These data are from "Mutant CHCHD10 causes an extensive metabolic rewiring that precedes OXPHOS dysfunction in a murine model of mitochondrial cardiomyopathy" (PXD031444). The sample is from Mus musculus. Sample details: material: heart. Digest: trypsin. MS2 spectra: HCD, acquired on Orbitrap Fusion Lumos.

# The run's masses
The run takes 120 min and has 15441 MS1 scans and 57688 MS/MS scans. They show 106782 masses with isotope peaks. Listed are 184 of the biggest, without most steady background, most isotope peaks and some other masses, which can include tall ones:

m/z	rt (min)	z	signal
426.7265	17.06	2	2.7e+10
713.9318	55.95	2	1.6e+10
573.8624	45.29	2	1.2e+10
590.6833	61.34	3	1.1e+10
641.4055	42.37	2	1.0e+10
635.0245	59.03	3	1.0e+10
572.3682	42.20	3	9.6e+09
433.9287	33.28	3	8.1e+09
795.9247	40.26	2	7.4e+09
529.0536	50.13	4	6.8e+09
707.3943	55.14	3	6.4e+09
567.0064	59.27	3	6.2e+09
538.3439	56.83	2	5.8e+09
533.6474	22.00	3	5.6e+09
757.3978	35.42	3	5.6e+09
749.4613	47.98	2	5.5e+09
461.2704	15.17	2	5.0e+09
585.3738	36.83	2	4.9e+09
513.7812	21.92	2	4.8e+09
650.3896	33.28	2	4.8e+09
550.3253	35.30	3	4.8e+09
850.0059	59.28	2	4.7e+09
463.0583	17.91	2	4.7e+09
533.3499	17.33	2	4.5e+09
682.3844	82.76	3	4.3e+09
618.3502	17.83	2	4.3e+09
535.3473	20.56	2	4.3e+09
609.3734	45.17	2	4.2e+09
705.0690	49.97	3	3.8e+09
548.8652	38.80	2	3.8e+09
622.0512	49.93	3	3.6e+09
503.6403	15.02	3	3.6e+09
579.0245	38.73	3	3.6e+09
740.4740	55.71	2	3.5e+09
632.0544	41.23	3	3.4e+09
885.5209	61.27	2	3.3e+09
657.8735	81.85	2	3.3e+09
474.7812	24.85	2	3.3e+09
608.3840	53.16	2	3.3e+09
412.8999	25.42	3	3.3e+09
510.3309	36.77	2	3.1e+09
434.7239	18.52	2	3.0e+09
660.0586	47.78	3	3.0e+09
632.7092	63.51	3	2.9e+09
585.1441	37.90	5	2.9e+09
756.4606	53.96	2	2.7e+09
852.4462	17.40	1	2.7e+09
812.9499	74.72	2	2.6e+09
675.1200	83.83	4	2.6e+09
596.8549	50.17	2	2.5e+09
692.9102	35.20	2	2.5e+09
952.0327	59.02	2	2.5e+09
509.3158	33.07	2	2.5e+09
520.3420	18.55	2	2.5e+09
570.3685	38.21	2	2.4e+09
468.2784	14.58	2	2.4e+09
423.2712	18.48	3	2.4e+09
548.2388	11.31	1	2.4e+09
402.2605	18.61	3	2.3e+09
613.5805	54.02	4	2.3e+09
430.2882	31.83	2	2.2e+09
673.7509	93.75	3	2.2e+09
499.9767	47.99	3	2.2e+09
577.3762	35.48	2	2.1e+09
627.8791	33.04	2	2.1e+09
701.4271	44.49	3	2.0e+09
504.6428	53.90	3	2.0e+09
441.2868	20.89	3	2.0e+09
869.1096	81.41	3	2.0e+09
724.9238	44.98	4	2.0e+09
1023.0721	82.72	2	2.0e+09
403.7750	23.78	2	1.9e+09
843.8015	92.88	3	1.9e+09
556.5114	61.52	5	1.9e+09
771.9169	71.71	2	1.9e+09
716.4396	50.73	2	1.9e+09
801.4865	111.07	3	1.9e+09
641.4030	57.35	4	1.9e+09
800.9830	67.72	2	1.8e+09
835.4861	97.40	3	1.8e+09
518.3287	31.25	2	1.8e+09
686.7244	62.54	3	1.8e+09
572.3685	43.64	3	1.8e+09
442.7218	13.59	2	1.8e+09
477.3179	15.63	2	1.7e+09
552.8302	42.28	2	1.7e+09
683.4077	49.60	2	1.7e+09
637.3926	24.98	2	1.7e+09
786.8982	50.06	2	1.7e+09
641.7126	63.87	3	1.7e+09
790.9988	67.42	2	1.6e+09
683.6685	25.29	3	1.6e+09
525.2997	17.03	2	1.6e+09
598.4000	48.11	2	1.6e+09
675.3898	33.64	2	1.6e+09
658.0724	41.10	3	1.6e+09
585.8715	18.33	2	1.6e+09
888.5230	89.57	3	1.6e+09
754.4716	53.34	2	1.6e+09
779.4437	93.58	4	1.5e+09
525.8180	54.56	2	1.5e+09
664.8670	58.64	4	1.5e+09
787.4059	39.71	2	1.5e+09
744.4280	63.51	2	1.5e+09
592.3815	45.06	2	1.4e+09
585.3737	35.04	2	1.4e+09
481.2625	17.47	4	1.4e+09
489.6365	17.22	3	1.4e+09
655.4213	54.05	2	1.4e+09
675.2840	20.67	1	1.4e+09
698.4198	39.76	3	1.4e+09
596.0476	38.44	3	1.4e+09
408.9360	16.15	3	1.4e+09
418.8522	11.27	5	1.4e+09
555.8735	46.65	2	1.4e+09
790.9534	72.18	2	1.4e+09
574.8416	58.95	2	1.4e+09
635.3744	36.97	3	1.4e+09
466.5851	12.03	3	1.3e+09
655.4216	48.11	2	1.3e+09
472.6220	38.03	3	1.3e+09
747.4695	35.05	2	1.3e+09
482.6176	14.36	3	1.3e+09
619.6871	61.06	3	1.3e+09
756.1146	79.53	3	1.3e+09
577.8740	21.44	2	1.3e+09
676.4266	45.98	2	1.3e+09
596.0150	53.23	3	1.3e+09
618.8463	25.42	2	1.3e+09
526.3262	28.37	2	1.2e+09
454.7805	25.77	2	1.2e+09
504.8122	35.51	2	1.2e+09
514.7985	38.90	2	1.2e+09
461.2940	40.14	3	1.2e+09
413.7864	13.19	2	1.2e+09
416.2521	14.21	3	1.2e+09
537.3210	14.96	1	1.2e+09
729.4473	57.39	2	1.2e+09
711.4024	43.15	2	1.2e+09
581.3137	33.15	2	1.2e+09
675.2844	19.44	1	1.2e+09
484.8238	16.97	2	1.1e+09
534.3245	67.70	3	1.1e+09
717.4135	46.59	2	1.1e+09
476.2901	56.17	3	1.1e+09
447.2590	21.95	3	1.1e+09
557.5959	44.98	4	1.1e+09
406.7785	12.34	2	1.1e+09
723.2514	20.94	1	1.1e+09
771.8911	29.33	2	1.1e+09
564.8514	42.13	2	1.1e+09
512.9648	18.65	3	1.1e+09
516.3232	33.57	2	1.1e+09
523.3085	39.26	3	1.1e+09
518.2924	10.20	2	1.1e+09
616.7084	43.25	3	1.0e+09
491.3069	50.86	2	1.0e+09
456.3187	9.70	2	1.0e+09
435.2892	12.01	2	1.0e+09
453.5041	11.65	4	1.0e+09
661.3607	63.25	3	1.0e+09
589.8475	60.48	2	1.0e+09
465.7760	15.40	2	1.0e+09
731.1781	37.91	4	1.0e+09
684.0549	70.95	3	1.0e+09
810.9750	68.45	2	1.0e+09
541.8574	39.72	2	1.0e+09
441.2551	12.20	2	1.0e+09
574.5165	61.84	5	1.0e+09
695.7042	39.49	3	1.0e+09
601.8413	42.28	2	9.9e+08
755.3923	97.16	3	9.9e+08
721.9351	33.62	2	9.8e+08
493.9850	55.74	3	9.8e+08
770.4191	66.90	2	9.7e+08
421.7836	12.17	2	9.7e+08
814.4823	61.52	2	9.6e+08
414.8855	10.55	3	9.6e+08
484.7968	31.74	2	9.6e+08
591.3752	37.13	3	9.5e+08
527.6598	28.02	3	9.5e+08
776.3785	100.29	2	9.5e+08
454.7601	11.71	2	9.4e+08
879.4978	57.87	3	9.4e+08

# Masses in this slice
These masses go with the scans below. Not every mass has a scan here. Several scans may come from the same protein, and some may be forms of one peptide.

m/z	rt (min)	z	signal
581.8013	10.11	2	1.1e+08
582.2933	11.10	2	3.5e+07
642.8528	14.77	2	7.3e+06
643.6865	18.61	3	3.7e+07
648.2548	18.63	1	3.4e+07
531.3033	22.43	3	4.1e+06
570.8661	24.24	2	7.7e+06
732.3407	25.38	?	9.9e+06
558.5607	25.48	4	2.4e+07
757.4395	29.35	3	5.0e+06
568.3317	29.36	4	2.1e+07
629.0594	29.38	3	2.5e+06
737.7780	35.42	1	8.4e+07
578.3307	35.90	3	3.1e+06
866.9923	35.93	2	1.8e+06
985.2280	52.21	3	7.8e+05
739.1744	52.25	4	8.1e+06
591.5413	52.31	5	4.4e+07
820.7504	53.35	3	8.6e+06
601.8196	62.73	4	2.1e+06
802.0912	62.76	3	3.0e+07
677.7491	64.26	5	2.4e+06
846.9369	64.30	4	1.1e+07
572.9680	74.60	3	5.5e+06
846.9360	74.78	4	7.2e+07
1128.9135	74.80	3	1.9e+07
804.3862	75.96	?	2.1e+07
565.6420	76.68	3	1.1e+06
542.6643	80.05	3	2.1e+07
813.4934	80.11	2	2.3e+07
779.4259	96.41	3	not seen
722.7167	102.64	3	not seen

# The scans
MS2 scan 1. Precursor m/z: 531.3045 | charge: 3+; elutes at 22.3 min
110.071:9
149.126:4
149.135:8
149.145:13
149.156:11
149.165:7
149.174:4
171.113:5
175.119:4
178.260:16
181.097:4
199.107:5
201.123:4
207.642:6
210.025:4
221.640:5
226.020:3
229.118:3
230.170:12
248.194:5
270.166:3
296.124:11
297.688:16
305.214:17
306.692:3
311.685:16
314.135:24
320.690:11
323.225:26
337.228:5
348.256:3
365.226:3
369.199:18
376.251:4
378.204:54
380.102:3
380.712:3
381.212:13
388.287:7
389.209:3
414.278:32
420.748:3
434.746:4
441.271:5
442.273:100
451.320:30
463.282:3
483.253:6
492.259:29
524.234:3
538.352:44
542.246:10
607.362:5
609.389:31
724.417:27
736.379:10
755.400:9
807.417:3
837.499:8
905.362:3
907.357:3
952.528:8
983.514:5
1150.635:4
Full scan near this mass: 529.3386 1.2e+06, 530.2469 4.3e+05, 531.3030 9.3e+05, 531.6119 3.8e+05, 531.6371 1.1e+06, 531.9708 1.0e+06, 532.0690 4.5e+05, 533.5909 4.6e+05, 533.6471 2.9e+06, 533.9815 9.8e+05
Candidate: (+304.21)-HPTDLDASK(+304.21)
Probability correct: 99%
Ion assignments:
ion	m/z
y(1)	451.320
y(2)	538.352
y(3)	609.389
y(4)	724.417
y(5)	837.499
y(6)	952.528
y(8)	1150.635
b(1)	442.273
b(1)++	221.640
b(2)++	270.166
b(3)++	320.690
b(4)	755.400
b(4)++	378.204
b(5)++	434.746
b(6)	983.514
b(6)++	492.259
b(3)-H2O++	311.685
b(4)-H2O++	369.199
b(6)-H2O++	483.253
a(1)	414.278
int(PT-CO)	171.113
int(PT-H2O)	181.097
int(PT)	199.107
int(DL-CO)	201.123
int(DL)	229.118
int(PTD-H2O)	296.124
int(PTD)	314.135
int(PTDLD)	542.246
immonium H	110.071
tag ion	305.214

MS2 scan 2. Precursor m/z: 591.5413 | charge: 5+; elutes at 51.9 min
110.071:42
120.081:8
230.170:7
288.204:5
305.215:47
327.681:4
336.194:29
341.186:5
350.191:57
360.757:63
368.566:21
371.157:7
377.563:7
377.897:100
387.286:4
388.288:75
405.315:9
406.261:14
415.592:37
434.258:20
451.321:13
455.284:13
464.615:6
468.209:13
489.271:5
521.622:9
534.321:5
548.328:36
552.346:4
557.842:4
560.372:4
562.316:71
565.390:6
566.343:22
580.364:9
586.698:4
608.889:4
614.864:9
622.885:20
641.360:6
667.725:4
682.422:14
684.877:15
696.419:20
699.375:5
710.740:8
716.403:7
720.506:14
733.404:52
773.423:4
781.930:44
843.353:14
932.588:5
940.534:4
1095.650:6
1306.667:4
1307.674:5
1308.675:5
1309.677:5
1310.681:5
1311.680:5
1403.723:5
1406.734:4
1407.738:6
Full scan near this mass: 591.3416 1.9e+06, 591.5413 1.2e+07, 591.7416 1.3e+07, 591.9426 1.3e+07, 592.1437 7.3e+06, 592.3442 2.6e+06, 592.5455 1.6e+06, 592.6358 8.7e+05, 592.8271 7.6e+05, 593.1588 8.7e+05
Candidate: (+304.21)-EQHK(+304.21)LFPPSADYPDLRK(+304.21)
Probability correct: 99%
Ion assignments:
ion	m/z
y(1)	451.321
y(3)	720.506
y(3)++	360.757
y(5)	932.588
y(6)	1095.650
y(6)++	548.328
y(8)++	641.360
y(9)++	684.877
y(10)++	733.404
y(10)+++	489.271
y(11)++	781.930
y(11)+++	521.622
b(1)	434.258
b(2)	562.316
b(3)	699.375
b(3)++	350.191
b(4)++	566.343
b(4)+++	377.897
b(5)++	622.885
b(5)+++	415.592
b(6)++	696.419
b(6)+++	464.615
y(11)-NH3++	773.423
b(3)-H2O++	341.186
a(1)	406.261
a(2)	534.321
int(PSAD)	371.157
int(PPSAD)	468.209
immonium H	110.071
immonium F	120.081
tag ion	305.215

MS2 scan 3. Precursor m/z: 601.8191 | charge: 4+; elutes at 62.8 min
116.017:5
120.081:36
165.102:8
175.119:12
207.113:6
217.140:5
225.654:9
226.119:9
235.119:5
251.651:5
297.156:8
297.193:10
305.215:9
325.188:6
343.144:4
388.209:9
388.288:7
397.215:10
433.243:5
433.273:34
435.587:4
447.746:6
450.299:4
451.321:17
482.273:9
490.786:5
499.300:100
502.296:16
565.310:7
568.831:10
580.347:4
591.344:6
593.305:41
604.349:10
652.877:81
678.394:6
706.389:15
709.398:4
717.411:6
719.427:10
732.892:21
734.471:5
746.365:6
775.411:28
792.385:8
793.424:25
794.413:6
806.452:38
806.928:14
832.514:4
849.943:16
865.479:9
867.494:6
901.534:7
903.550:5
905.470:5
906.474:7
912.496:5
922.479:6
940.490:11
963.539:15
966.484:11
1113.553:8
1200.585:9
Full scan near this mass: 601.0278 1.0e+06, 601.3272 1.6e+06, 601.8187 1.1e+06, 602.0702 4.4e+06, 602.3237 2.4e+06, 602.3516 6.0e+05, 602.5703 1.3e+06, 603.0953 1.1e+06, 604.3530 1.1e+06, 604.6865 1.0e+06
Candidate: (+304.21)-QC(+57.02)LSFC(+57.02)PAGVPIRDPNIR
Probability correct: 99%
Ion assignments:
ion	m/z
y(1)	175.119
y(4)	499.300
y(8)++	490.786
y(10)++	568.831
y(11)++	604.349
y(12)++	652.877
y(12)+++	435.587
y(13)++	732.892
y(15)++	849.943
b(1)	433.273
b(2)	593.305
b(3)	706.389
b(4)	793.424
b(5)	940.490
y(4)-NH3	482.273
y(8)-NH3	963.539
b(4)-H2O	775.411
b(5)-H2O	922.479
a(2)	565.310
a(3)	678.394
a(5)	912.496
int(PAG)	226.119
int(PNI)	325.188
immonium F	120.081
tag ion	305.215

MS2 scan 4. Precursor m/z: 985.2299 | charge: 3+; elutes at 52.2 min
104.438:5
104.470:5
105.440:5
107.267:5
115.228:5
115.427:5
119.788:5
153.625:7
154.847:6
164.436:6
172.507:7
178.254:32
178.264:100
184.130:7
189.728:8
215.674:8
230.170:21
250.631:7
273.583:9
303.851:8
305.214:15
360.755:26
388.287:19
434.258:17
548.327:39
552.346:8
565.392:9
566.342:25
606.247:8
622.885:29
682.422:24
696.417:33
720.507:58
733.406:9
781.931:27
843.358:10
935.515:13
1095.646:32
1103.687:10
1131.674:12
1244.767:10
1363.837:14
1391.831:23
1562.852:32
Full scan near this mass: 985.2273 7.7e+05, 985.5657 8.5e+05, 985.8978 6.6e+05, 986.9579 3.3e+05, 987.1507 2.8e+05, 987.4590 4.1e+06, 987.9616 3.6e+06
The same neutral mass as scan 2, at another charge and at about the same time. Recurring here: scan 2's b(5)++, b(6)++, y(3), y(3)++, y(6), y(6)++, y(10)++ and y(11)++.
Candidate: (+304.21)-EQHK(+304.21)LFPPSADYPDLRK(+304.21)
Probability correct: 90%
Ion assignments:
ion	m/z
y(3)	720.507
y(3)++	360.755
y(6)	1095.646
y(6)++	548.327
y(10)++	733.406
y(11)	1562.852
y(11)++	781.931
b(1)	434.258
b(4)	1131.674
b(4)++	566.342
b(5)	1244.767
b(5)++	622.885
b(6)	1391.831
b(6)++	696.417
a(4)	1103.687
a(6)	1363.837
tag ion	305.214

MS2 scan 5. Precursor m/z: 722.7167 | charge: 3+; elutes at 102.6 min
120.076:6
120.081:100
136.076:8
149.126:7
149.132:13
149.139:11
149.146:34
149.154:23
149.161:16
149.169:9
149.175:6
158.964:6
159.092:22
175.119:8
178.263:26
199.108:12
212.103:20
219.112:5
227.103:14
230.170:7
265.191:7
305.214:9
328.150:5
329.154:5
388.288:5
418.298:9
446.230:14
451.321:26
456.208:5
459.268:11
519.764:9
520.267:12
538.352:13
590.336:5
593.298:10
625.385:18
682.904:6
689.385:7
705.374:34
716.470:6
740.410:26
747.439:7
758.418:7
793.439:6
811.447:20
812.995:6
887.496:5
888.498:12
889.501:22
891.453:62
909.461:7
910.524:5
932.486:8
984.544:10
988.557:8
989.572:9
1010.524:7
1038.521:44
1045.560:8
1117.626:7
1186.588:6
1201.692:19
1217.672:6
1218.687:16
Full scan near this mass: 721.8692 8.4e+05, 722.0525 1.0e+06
Candidate: (+304.21)-IDGDWFFAVADSSK(+304.21)
Probability correct: 99%
Ion assignments:
ion	m/z
y(1)	451.321
y(2)	538.352
y(3)	625.385
y(4)	740.410
y(5)	811.447
y(6)	910.524
b(1)	418.298
b(4)	705.374
b(5)	891.453
b(6)	1038.521
y(5)-H2O	793.439
a(6)	1010.524
int(FA)	219.112
immonium F	120.081
immonium W	159.092
tag ion	305.214

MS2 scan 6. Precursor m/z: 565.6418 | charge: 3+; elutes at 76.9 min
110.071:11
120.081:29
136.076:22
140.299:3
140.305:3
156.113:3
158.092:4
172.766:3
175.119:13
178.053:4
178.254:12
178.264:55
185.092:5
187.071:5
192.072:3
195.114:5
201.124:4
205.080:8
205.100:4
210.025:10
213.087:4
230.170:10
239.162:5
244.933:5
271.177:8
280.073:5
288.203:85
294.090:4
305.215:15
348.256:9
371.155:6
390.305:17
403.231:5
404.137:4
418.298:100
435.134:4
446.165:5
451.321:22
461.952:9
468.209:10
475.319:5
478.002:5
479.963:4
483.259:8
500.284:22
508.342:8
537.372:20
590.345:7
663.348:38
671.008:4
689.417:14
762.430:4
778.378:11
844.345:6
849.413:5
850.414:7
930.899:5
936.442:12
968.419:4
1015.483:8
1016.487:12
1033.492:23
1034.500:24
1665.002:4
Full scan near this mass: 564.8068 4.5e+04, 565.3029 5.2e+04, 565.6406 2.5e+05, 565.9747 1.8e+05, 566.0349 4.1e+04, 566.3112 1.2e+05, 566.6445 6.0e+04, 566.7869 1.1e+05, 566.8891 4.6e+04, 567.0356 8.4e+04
Candidate: (+304.21)-LFPPSADYPDLR
Probability correct: 99%
Ion assignments:
ion	m/z
y(1)	175.119
y(2)	288.203
y(3)	403.231
y(4)	500.284
y(5)	663.348
y(6)	778.378
y(7)	849.413
y(8)	936.442
y(9)	1033.492
b(1)	418.298
y(1)-NH3	158.092
y(2)-NH3	271.177
y(4)-NH3	483.259
y(9)-H2O	1015.483
a(1)	390.305
a(2)	537.372
int(PS)	185.092
int(AD)	187.071
int(PP)	195.114
int(PD)	213.087
int(PSAD)	371.155
int(PPSAD)	468.209
immonium F	120.081
immonium Y	136.076
tag ion	305.215
y(9) M+1	1034.500

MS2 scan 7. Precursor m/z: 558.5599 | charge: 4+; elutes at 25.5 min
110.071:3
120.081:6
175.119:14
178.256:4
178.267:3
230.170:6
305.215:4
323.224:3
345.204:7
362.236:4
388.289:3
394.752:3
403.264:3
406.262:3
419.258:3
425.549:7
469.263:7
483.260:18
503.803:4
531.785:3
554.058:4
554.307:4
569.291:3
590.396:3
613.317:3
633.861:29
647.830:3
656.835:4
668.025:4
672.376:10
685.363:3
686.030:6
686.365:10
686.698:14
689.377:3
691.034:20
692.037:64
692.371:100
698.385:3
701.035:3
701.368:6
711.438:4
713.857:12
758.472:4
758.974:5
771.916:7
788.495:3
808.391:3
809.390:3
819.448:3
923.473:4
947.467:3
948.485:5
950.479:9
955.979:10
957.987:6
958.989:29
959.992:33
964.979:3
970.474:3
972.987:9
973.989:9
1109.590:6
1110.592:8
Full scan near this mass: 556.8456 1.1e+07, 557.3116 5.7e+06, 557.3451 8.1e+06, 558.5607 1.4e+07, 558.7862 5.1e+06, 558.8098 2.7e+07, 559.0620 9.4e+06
Candidate: (+304.21)-GGNRFEPYSNPTK(+304.21)R
Probability correct: 99%
Ion assignments:
ion	m/z
y(1)	175.119
y(4)++	403.264
y(6)++	503.803
y(8)++	633.861
y(9)++	698.385
y(10)++	771.916
b(1)	362.236
b(2)	419.258
b(4)++	345.204
b(6)++	483.260
b(7)++	531.785
b(8)++	613.317
b(9)++	656.835
b(10)++	713.857
y(2)-NH3	590.396
y(4)-NH3	788.495
y(4)-NH3++	394.752
y(9)-H2O++	689.377
b(4)-NH3	672.376
b(5)-NH3	819.448
b(6)-NH3	948.485
b(9)-H2O++	647.830
p-H2O++++	554.058
p-NH3++++	554.307
immonium F	120.081
tag ion	305.215

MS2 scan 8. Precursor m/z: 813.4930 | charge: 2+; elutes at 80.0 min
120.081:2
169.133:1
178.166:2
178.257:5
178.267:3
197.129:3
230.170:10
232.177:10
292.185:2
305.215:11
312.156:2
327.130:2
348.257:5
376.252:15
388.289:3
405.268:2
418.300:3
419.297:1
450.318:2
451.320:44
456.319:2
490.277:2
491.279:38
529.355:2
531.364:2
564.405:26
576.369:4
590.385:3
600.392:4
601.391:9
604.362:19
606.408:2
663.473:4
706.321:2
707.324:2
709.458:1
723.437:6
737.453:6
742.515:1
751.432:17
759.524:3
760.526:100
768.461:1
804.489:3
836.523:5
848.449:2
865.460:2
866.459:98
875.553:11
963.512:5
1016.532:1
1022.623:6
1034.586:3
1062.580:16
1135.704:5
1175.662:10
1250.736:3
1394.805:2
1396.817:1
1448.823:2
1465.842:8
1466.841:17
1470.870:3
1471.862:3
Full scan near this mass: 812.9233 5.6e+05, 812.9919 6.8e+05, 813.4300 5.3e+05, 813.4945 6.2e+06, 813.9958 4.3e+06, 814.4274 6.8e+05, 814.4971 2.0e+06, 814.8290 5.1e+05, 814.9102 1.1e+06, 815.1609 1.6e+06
Candidate: (+304.21)-ADLFDPVIK(+304.21)
Probability correct: 99%
Ion assignments:
ion	m/z
y(1)	451.320
y(2)	564.405
y(3)	663.473
y(4)	760.526
y(5)	875.553
y(6)	1022.623
y(7)	1135.704
y(8)	1250.736
b(1)	376.252
b(2)	491.279
b(3)	604.362
b(4)	751.432
b(5)	866.459
b(6)	963.512
b(7)	1062.580
b(8)	1175.662
y(4)-H2O	742.515
b(5)-H2O	848.449
a(1)	348.257
a(3)	576.369
a(4)	723.437
a(7)	1034.586
p-H2O++	804.489
int(PV-CO)	169.133
int(PV)	197.129
int(DPV)	312.156
immonium F	120.081
tag ion	305.215

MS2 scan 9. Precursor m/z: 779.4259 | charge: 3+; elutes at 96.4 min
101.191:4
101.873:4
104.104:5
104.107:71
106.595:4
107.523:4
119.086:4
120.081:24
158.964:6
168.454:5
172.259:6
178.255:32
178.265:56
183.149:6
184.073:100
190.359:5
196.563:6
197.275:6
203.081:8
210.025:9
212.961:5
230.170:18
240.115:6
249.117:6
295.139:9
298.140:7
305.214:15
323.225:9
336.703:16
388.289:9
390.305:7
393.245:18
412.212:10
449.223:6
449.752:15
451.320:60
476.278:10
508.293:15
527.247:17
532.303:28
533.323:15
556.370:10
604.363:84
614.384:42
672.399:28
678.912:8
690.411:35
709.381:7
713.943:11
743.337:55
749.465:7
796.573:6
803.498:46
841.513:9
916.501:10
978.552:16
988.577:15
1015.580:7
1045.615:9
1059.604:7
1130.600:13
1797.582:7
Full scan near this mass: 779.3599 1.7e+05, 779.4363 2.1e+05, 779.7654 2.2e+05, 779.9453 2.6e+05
Candidate: (+304.21)-DLAPTNVDFAFNLYK(+304.21)
Probability correct: 90%
Ion assignments:
ion	m/z
y(1)	451.320
y(2)	614.384
y(4)	841.513
y(5)	988.577
y(6)	1059.604
b(2)	533.323
b(3)	604.363
b(6)	916.501
b(7)	1015.580
b(8)	1130.600
int(PTNVD)	527.247
immonium F	120.081
tag ion	305.214

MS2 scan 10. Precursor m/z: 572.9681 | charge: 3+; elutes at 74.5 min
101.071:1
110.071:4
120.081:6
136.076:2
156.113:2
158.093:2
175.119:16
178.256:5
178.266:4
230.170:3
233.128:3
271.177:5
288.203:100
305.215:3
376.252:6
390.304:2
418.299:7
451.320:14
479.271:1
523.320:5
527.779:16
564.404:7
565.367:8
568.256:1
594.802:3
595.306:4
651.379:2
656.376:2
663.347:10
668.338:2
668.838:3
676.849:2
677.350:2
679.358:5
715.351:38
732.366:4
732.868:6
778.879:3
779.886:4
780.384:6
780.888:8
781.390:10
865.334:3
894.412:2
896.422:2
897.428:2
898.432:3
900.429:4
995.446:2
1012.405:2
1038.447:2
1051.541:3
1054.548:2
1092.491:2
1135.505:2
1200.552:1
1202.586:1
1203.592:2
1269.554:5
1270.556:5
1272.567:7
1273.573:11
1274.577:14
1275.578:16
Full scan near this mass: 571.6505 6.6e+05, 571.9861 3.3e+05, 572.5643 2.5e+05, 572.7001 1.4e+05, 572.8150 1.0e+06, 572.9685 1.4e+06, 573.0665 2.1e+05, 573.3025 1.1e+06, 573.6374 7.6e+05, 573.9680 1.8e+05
Candidate: (+304.21)-LFPPSADYPDLR with a sodium ion in place of a proton (+21.982 Da) (unlocalised)
Probability correct: 40%
Ion assignments:
ion	m/z
y(1)	175.119
y(2)	288.203
y(5)	663.347
b(1)	418.299
b(2)	565.367
b(7)	1054.548
y(1)-NH3	158.093
y(2)-NH3	271.177
y(9)-NH3	1038.447
y(10)-NH3	1135.505
y(10)-NH3++	568.256
a(1)	390.304
immonium F	120.081
immonium Y	136.076
tag ion	305.215

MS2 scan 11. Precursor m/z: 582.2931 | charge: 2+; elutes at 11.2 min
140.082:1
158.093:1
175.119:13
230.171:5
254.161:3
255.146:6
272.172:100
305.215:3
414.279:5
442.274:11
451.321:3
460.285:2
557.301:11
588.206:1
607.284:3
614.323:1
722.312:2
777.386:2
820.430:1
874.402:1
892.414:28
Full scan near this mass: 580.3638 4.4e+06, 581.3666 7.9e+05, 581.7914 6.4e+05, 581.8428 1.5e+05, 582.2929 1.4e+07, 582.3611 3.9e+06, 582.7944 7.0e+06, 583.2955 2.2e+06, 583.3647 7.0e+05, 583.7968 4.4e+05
Candidate: (+304.21)-HN(+0.98)GYDPR
Probability correct: 99%
Ion assignments:
ion	m/z
y(1)	175.119
y(2)	272.172
y(5)	607.284
y(6)	722.312
b(1)	442.274
b(2)	557.301
b(3)	614.323
b(4)	777.386
b(5)	892.414
y(1)-NH3	158.093
y(2)-H2O	254.161
y(2)-NH3	255.146
b(5)-H2O	874.402
a(1)	414.279
tag ion	305.215

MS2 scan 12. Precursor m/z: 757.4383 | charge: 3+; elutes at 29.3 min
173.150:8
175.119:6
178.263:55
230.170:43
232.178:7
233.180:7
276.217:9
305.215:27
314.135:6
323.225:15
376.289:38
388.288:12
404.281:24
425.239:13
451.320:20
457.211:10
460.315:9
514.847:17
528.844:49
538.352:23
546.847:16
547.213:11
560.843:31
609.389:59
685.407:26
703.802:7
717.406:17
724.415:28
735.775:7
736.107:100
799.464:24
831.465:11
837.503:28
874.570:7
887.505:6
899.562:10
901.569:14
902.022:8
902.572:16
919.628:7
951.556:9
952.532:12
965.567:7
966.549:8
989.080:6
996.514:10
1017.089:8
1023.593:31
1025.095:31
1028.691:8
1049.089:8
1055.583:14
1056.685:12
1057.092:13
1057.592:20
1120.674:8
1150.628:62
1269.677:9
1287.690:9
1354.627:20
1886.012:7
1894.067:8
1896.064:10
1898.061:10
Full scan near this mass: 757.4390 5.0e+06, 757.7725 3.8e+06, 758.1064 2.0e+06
Relative to scan 1, the neutral mass is about 678.40 Da heavier. Recurring here: that scan's y(1), y(2), y(3), y(4), y(5), y(6) and y(8). Shifted by that mass, divided by the ion's charge: scan 1's b(1) to 1120.674 (b(4) here), b(1)++ to 560.843 (b(4)++ here), b(4)++ to 717.406 (b(7)++ here), b(6)++ to 831.465 (b(9)++ here).
Candidate: (+304.21)-VM(+15.99)K(+304.21)HPTDLDASK(+304.21)
Probability correct: 99%
Ion assignments:
ion	m/z
y(1)	451.320
y(2)	538.352
y(3)	609.389
y(4)	724.415
y(5)	837.503
y(6)	952.532
y(8)	1150.628
y(9)	1287.690
b(1)	404.281
b(4)	1120.674
b(4)++	560.843
b(7)++	717.406
b(9)++	831.465
y(9)-H2O	1269.677
b(3)-CH4SO	919.628
b(4)-CH4SO	1056.685
a(1)	376.289
p-CH4SO+++	736.107
int(PTD)	314.135
tag ion	305.215

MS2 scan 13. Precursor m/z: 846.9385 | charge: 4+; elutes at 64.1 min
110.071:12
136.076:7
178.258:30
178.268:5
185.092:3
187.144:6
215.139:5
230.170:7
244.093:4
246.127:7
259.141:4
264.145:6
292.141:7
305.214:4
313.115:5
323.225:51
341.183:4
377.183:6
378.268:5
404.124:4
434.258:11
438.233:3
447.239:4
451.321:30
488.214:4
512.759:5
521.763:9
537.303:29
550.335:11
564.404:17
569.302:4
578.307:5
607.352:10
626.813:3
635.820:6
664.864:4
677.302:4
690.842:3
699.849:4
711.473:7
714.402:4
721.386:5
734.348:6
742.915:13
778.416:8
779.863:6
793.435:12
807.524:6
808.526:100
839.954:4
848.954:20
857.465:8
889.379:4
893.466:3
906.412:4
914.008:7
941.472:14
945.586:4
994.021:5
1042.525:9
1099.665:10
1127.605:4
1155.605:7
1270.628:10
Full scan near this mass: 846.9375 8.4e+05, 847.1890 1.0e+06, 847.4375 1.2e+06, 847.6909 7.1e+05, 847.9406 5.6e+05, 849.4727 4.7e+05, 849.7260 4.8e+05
Candidate: (+304.21)-MTPSGYTLDQC(+57.02)IQTGVDNPGHPFIK(+304.21)
Probability correct: 99%
Ion assignments:
ion	m/z
y(1)	451.321
y(2)	564.404
y(3)	711.473
y(4)	808.526
y(5)	945.586
y(7)	1099.665
y(7)++	550.335
y(8)++	607.352
y(9)++	664.864
y(10)++	714.402
y(11)++	742.915
y(12)++	793.435
y(13)++	857.465
y(14)++	914.008
y(15)++	994.021
b(2)	537.303
b(4)	721.386
b(5)	778.416
b(6)	941.472
b(7)	1042.525
b(8)	1155.605
b(9)	1270.628
y(13)-NH3++	848.954
a(8)	1127.605
int(PS)	185.092
int(TL-CO)	187.144
int(TL)	215.139
int(DQ)	244.093
int(PGH)	292.141
int(DQC(+57.02))	404.124
immonium H	110.071
immonium Y	136.076
tag ion	305.214

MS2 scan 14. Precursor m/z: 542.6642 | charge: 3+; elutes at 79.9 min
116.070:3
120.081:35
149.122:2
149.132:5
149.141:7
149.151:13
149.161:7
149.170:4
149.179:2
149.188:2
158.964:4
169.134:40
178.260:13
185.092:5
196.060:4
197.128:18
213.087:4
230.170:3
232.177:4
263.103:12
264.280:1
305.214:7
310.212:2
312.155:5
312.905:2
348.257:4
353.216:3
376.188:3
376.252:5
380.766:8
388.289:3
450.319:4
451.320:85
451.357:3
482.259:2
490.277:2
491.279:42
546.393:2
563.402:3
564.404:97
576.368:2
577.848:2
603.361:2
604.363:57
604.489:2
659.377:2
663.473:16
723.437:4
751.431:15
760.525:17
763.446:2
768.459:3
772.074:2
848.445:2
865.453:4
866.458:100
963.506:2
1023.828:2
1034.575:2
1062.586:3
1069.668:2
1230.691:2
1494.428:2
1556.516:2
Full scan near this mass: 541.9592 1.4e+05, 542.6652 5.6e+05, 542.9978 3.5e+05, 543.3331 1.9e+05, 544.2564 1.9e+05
The same neutral mass as scan 8, in a different charge state and at about the same time. Shared peaks include that scan's b(4), b(5), b(6), b(7), y(1), y(2), y(3) and y(4).
Candidate: (+304.21)-ADLFDPVIK(+304.21)
Probability correct: 99%
Ion assignments:
ion	m/z
y(1)	451.320
y(2)	564.404
y(3)	663.473
y(4)	760.525
y(4)++	380.766
b(1)	376.252
b(2)	491.279
b(3)	604.363
b(4)	751.431
b(5)	866.458
b(6)	963.506
b(7)	1062.586
y(2)-H2O	546.393
b(5)-H2O	848.445
a(1)	348.257
a(3)	576.368
a(4)	723.437
int(PV-CO)	169.134
int(DP-CO)	185.092
int(PV)	197.128
int(DP)	213.087
int(FD)	263.103
int(PVI)	310.212
int(DPV)	312.155
int(DLF)	376.188
immonium F	120.081
tag ion	305.214

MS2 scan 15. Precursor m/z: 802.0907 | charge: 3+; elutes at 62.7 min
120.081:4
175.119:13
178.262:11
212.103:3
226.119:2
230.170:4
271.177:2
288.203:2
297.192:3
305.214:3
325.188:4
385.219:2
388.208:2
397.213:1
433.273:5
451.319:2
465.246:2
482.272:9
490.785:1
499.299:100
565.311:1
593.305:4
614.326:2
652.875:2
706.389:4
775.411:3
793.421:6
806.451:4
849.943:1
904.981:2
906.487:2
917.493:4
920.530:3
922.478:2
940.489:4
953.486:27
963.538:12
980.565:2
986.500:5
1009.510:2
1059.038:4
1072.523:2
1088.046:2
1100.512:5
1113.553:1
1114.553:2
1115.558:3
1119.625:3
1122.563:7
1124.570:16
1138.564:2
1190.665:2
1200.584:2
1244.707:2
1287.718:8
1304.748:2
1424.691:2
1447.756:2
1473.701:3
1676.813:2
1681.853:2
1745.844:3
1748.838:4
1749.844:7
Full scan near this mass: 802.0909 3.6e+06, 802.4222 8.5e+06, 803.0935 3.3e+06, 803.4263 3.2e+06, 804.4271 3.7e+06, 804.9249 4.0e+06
Same neutral mass as scan 3, in a different charge state and at about the same time. Recurring here: that scan's b(3), b(4), b(5), y(1), y(4), y(8)++, y(12)++ and y(15)++.
Candidate: (+304.21)-QC(+57.02)LSFC(+57.02)PAGVPIRDPNIR
Probability correct: 99%
Ion assignments:
ion	m/z
y(1)	175.119
y(2)	288.203
y(4)	499.299
y(5)	614.326
y(8)	980.565
y(8)++	490.785
y(12)	1304.748
y(12)++	652.875
y(15)++	849.943
y(16)++	906.487
y(17)++	986.500
b(1)	433.273
b(2)	593.305
b(3)	706.389
b(4)	793.421
b(5)	940.489
b(6)	1100.512
b(10)	1424.691
b(14)++	953.486
b(16)++	1059.038
y(2)-NH3	271.177
y(3)-NH3	385.219
y(4)-NH3	482.272
y(8)-NH3	963.538
y(10)-NH3	1119.625
y(11)-NH3	1190.665
y(12)-NH3	1287.718
y(13)-NH3	1447.756
y(15)-NH3	1681.853
b(4)-H2O	775.411
b(5)-H2O	922.478
a(2)	565.311
a(6)	1072.523
int(PN)	212.103
int(PAG)	226.119
int(PNI)	325.188
immonium F	120.081
tag ion	305.214

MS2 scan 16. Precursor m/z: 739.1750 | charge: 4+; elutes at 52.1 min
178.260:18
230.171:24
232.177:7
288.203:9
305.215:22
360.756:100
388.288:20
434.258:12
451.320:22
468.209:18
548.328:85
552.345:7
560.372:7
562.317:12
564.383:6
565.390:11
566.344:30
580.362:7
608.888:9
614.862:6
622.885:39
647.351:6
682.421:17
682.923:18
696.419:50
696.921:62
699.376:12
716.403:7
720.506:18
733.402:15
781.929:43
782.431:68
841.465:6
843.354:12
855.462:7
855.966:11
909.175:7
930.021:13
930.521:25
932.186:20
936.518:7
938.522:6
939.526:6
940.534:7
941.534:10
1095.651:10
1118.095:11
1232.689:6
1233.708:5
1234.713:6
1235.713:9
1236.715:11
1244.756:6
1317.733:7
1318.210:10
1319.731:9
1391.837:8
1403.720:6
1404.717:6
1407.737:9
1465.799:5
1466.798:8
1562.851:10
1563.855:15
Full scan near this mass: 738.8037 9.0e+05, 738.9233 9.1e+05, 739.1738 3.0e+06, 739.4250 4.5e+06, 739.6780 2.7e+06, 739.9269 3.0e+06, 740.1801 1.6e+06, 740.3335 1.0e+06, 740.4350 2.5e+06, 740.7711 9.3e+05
Same neutral mass as scan 2, in a different charge state and at about the same time. Recurring here: scan 2's b(6)++, y(1), y(3), y(3)++, y(6), y(6)++, y(10)++ and y(11)++.
Candidate: (+304.21)-EQHK(+304.21)LFPPSADYPDLRK(+304.21)
Probability correct: 99%
Ion assignments:
ion	m/z
y(1)	451.320
y(3)	720.506
y(3)++	360.756
y(6)	1095.651
y(6)++	548.328
y(10)	1465.799
y(10)++	733.402
y(11)	1562.851
y(11)++	781.929
y(12)++	855.462
b(1)	434.258
b(2)	562.317
b(3)	699.376
b(4)++	566.344
b(5)	1244.756
b(5)++	622.885
b(6)	1391.837
b(6)++	696.419
b(11)++	930.021
int(PPSAD)	468.209
tag ion	305.215
b(6)++ M+1	696.921
y(11)++ M+1	782.431
y(12)++ M+1	855.966
b(11)++ M+1	930.521
y(10) M+1	1466.798
y(11) M+1	1563.855

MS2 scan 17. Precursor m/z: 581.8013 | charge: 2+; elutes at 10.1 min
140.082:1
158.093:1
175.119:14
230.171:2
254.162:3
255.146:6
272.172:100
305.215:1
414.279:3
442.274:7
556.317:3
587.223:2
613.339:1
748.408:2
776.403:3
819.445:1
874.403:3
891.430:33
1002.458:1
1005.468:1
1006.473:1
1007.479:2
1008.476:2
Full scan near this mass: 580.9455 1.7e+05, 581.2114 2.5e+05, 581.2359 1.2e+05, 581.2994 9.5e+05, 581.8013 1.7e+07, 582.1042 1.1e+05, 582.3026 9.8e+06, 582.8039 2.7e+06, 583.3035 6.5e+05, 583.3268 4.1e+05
Relative to scan 11, this peptide measures about 0.98 Da lighter. The peaks in common include scan 11's b(1), y(1) and y(2). Shifted by that mass: scan 11's b(2) to 556.317, b(3) to 613.339, b(4) to 776.403, b(5) to 891.430.
Candidate: (+304.21)-HNGYDPR
Probability correct: 99%
Ion assignments:
ion	m/z
y(1)	175.119
y(2)	272.172
b(1)	442.274
b(2)	556.317
b(3)	613.339
b(4)	776.403
b(5)	891.430
y(1)-NH3	158.093
y(2)-H2O	254.162
y(2)-NH3	255.146
b(5)-NH3	874.403
a(1)	414.279
a(4)	748.408
tag ion	305.215

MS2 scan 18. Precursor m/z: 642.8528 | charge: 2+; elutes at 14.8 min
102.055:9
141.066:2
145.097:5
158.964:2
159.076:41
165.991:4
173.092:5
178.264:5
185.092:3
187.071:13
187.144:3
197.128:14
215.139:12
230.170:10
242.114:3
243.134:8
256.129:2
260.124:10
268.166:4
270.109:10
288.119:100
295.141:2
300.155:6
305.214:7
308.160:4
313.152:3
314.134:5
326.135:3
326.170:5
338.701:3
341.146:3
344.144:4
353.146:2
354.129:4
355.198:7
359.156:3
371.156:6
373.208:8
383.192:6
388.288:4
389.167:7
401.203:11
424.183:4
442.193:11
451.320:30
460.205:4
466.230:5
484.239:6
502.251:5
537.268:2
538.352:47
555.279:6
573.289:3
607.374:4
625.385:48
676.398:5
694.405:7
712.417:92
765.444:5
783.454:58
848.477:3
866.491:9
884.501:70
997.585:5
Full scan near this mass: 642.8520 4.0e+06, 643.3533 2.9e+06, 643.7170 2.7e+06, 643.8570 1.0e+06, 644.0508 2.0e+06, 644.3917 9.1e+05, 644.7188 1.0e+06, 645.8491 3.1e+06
Candidate: TGEITASSSK(+304.21)
Probability correct: 99%
Ion assignments:
ion	m/z
y(1)	451.320
y(2)	538.352
y(3)	625.385
y(4)	712.417
y(5)	783.454
y(6)	884.501
y(7)	997.585
b(2)	159.076
b(3)	288.119
b(4)	401.203
b(5)	502.251
b(6)	573.289
y(3)-H2O	607.374
y(4)-H2O	694.405
y(5)-H2O	765.444
y(6)-H2O	866.491
b(2)-H2O	141.066
b(3)-H2O	270.109
b(4)-H2O	383.192
b(5)-H2O	484.239
b(6)-H2O	555.279
a(3)	260.124
a(4)	373.208
int(TA-CO)	145.097
int(TA)	173.092
int(GE)	187.071
int(IT-CO)	187.144
int(IT-H2O)	197.128
int(IT)	215.139
int(EI)	243.134
int(GEI)	300.155
immonium E	102.055
tag ion	305.214

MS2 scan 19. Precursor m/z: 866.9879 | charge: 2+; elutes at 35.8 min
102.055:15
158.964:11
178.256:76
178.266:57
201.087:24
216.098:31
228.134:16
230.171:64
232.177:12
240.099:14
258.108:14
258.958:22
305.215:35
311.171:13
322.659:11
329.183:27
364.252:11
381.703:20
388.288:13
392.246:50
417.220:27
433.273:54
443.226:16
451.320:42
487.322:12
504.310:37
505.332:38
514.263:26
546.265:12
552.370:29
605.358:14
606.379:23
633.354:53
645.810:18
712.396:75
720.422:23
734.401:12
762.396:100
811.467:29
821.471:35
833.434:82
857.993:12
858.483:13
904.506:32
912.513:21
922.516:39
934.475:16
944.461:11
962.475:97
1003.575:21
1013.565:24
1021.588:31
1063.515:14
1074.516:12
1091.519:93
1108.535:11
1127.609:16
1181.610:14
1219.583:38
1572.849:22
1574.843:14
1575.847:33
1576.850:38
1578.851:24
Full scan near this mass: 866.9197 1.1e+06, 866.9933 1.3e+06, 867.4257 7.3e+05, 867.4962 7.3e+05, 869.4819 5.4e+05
Candidate: (+304.21)-SITNTTVC(+57.02)TK(+304.21)
Probability correct: 90%
Ion assignments:
ion	m/z
y(1)	451.320
y(2)	552.370
y(3)	712.396
y(4)	811.467
y(5)	912.513
y(6)	1013.565
y(7)	1127.609
b(1)	392.246
b(2)	505.332
b(3)	606.379
b(4)	720.422
b(5)	821.471
b(6)	922.516
b(7)	1021.588
b(8)	1181.610
b(2)-H2O	487.322
b(6)-H2O	904.506
b(7)-H2O	1003.575
a(1)	364.252
p-H2O++	857.993
p-NH3++	858.483
int(ITN-H2O)	311.171
int(ITN)	329.183
tag ion	305.215

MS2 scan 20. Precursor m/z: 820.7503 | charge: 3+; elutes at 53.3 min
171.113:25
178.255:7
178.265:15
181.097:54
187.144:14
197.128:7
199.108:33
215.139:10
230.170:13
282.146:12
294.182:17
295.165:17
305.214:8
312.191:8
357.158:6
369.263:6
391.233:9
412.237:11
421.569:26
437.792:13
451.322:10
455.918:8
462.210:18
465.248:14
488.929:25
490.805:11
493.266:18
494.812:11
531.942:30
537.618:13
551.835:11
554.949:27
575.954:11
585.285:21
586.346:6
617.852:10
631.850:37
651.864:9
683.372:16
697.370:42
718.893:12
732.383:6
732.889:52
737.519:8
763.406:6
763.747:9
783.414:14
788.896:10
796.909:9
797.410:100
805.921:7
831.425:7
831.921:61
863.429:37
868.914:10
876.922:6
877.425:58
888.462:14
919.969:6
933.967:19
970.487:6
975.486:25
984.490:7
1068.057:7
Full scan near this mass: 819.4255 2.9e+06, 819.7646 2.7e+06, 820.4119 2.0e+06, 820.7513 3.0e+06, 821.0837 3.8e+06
Candidate: (+304.21)-K(+304.21)HNNC(+57.02)MAEC(+57.02)LTPTIY
Probability correct: 99%
Ion assignments:
ion	m/z
y(2)	295.165
y(4)	493.266
b(1)	737.519
b(1)++	369.263
b(2)++	437.792
b(3)++	494.812
b(4)++	551.835
b(5)++	631.850
b(6)++	697.370
b(7)++	732.889
b(8)++	797.410
b(9)++	877.425
b(10)++	933.967
b(11)++	984.490
b(8)-NH3++	788.896
b(9)-NH3++	868.914
b(11)-H2O++	975.486
int(LTP-H2O)	294.182
int(LTP)	312.191
tag ion	305.214

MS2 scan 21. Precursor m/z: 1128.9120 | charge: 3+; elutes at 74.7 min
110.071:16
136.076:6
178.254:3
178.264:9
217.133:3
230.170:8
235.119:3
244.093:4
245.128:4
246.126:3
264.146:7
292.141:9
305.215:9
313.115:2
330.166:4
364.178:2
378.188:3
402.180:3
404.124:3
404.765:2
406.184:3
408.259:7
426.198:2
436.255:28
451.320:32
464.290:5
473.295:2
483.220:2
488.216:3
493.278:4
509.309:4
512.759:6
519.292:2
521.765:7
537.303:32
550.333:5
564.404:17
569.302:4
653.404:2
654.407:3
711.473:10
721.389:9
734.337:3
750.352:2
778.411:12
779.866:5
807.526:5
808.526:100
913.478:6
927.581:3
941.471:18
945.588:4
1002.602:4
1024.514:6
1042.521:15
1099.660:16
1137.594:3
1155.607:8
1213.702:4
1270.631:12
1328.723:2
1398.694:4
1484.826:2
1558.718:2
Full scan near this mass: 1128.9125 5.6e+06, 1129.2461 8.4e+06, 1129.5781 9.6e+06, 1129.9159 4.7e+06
The same neutral mass as scan 13, in a different charge state, but 11 min later. The peaks in common include scan 13's b(9), y(1), y(2), y(3), y(4), y(5), y(7) and y(7)++.
Candidate: (+304.21)-MTPSGYTLDQC(+57.02)IQTGVDNPGHPFIK(+304.21)
Probability correct: 99%
Ion assignments:
ion	m/z
y(1)	451.320
y(2)	564.404
y(3)	711.473
y(4)	808.526
y(4)++	404.765
y(5)	945.588
y(5)++	473.295
y(6)	1002.602
y(7)	1099.660
y(7)++	550.333
y(8)	1213.702
y(9)	1328.723
y(11)	1484.826
b(1)	436.255
b(2)	537.303
b(4)	721.389
b(5)	778.411
b(6)	941.471
b(7)	1042.521
b(8)	1155.607
b(9)	1270.631
b(10)	1398.694
b(11)	1558.718
b(2)-H2O	519.292
b(7)-H2O	1024.514
b(8)-H2O	1137.594
a(1)	408.259
a(2)	509.309
a(6)	913.478
int(PF-CO)	217.133
int(HP)	235.119
int(DQ)	244.093
int(PF)	245.128
int(PGH)	292.141
int(TLD)	330.166
int(QC(+57.02)I)	402.180
int(DQC(+57.02))	404.124
int(NPGH)	406.184
int(VDNP)	426.198
immonium H	110.071
immonium Y	136.076
tag ion	305.215

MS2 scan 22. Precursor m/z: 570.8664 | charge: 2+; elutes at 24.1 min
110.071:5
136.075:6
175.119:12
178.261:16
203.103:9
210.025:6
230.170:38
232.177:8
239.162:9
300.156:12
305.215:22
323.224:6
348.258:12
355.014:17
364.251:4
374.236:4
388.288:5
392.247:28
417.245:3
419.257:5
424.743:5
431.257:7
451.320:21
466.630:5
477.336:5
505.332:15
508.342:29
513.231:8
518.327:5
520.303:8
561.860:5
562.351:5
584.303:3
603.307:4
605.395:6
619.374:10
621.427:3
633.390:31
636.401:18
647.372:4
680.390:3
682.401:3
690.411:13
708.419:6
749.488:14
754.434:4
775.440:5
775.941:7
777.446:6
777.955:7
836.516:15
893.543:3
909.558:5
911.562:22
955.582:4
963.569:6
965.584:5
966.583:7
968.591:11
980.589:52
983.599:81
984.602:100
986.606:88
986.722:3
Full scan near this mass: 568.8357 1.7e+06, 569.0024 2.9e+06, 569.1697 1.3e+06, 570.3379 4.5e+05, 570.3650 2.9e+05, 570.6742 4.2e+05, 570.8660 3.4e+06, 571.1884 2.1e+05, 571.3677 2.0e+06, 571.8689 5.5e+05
Candidate: not identified

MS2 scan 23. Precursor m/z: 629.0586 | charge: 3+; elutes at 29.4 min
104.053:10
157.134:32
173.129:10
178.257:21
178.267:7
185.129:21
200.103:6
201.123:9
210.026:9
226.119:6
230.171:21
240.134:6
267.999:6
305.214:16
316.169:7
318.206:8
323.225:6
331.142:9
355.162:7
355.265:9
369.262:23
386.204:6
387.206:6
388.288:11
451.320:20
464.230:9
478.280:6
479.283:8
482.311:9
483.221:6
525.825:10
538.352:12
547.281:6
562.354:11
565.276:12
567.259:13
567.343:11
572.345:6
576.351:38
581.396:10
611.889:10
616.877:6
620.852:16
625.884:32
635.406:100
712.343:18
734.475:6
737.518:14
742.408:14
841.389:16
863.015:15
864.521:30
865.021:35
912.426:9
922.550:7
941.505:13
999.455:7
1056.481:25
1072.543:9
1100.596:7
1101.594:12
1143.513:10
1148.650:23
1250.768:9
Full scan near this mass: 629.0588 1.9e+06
Candidate: (+304.21)-K(+304.21)PESTVPSK(+304.21)
Probability correct: 99%
Ion assignments:
ion	m/z
y(1)	451.320
y(2)	538.352
y(3)	635.406
y(3)++	318.206
y(4)	734.475
y(6)	922.550
y(8)	1148.650
b(1)	737.518
b(1)++	369.262
b(3)++	482.311
b(4)++	525.825
b(5)++	576.351
b(6)	1250.768
b(6)++	625.884
b(5)-H2O++	567.343
b(6)-H2O++	616.877
tag ion	305.214

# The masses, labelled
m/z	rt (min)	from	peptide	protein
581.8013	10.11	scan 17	(+304.21)-HNGYDPR	Ckmt2 (or a close relative)
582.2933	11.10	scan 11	(+304.21)-HN(+0.98)GYDPR	Ckmt2 (or a close relative)
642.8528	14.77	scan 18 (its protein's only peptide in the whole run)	TGEITASSSK(+304.21)	Nploc4 (rests on one peptide)
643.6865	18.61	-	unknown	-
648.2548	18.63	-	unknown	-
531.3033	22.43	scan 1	(+304.21)-HPTDLDASK(+304.21)	Ckmt2
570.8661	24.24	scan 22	unknown	-
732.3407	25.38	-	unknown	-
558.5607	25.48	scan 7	(+304.21)-GGNRFEPYSNPTK(+304.21)R	Hnrnpm
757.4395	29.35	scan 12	(+304.21)-VM(+15.99)K(+304.21)HPTDLDASK(+304.21)	Ckmt2
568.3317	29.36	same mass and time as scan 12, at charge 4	(+304.21)-VM(+15.99)K(+304.21)HPTDLDASK(+304.21)	Ckmt2
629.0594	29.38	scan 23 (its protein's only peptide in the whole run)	(+304.21)-K(+304.21)PESTVPSK(+304.21)	Habp4 (rests on one peptide)
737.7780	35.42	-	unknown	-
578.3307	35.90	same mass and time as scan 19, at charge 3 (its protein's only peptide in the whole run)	(+304.21)-SITNTTVC(+57.02)TK(+304.21)	Sf1 (rests on one peptide)
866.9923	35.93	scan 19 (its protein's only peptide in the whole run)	(+304.21)-SITNTTVC(+57.02)TK(+304.21)	Sf1 (rests on one peptide)
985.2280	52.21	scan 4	(+304.21)-EQHK(+304.21)LFPPSADYPDLRK(+304.21)	Ckmt2
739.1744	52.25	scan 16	(+304.21)-EQHK(+304.21)LFPPSADYPDLRK(+304.21)	Ckmt2
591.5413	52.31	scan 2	(+304.21)-EQHK(+304.21)LFPPSADYPDLRK(+304.21)	Ckmt2
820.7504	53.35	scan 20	(+304.21)-K(+304.21)HNNC(+57.02)MAEC(+57.02)LTPTIY	Ckmt2
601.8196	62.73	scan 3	(+304.21)-QC(+57.02)LSFC(+57.02)PAGVPIRDPNIR	Ly6c1
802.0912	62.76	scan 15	(+304.21)-QC(+57.02)LSFC(+57.02)PAGVPIRDPNIR	Ly6c1
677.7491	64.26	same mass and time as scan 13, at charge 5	(+304.21)-MTPSGYTLDQC(+57.02)IQTGVDNPGHPFIK(+304.21)	Ckmt2
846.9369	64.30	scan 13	(+304.21)-MTPSGYTLDQC(+57.02)IQTGVDNPGHPFIK(+304.21)	Ckmt2
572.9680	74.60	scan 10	(+304.21)-LFPPSADYPDLR with a sodium ion in place of a proton (+21.982 Da) (unlocalised) (only a guess)	Ckmt2, if the peptide is right
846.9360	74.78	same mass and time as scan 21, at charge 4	(+304.21)-MTPSGYTLDQC(+57.02)IQTGVDNPGHPFIK(+304.21)	Ckmt2
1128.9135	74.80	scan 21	(+304.21)-MTPSGYTLDQC(+57.02)IQTGVDNPGHPFIK(+304.21)	Ckmt2
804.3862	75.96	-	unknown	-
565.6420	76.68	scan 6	(+304.21)-LFPPSADYPDLR	Ckmt2
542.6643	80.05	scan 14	(+304.21)-ADLFDPVIK(+304.21)	Ckmt2
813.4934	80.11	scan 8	(+304.21)-ADLFDPVIK(+304.21)	Ckmt2
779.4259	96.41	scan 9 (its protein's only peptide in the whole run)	(+304.21)-DLAPTNVDFAFNLYK(+304.21)	Serpina6 (rests on one peptide)
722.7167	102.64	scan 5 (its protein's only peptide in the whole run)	(+304.21)-IDGDWFFAVADSSK(+304.21)	Lgi3 (rests on one peptide)

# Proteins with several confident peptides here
- Scans 1, 2, 4, 6, 8, 11, 12, 13, 14, 16, 17, 20 and 21: 8 peptides of Creatine kinase S-type, mitochondrial (Ckmt2, Q6P8J7). These scans cover residues 43-73, 80-104, 120-128 and 131-149 of its 419 residues. 1 of the peptides could also come from a close relative. Scan 10 may belong here too.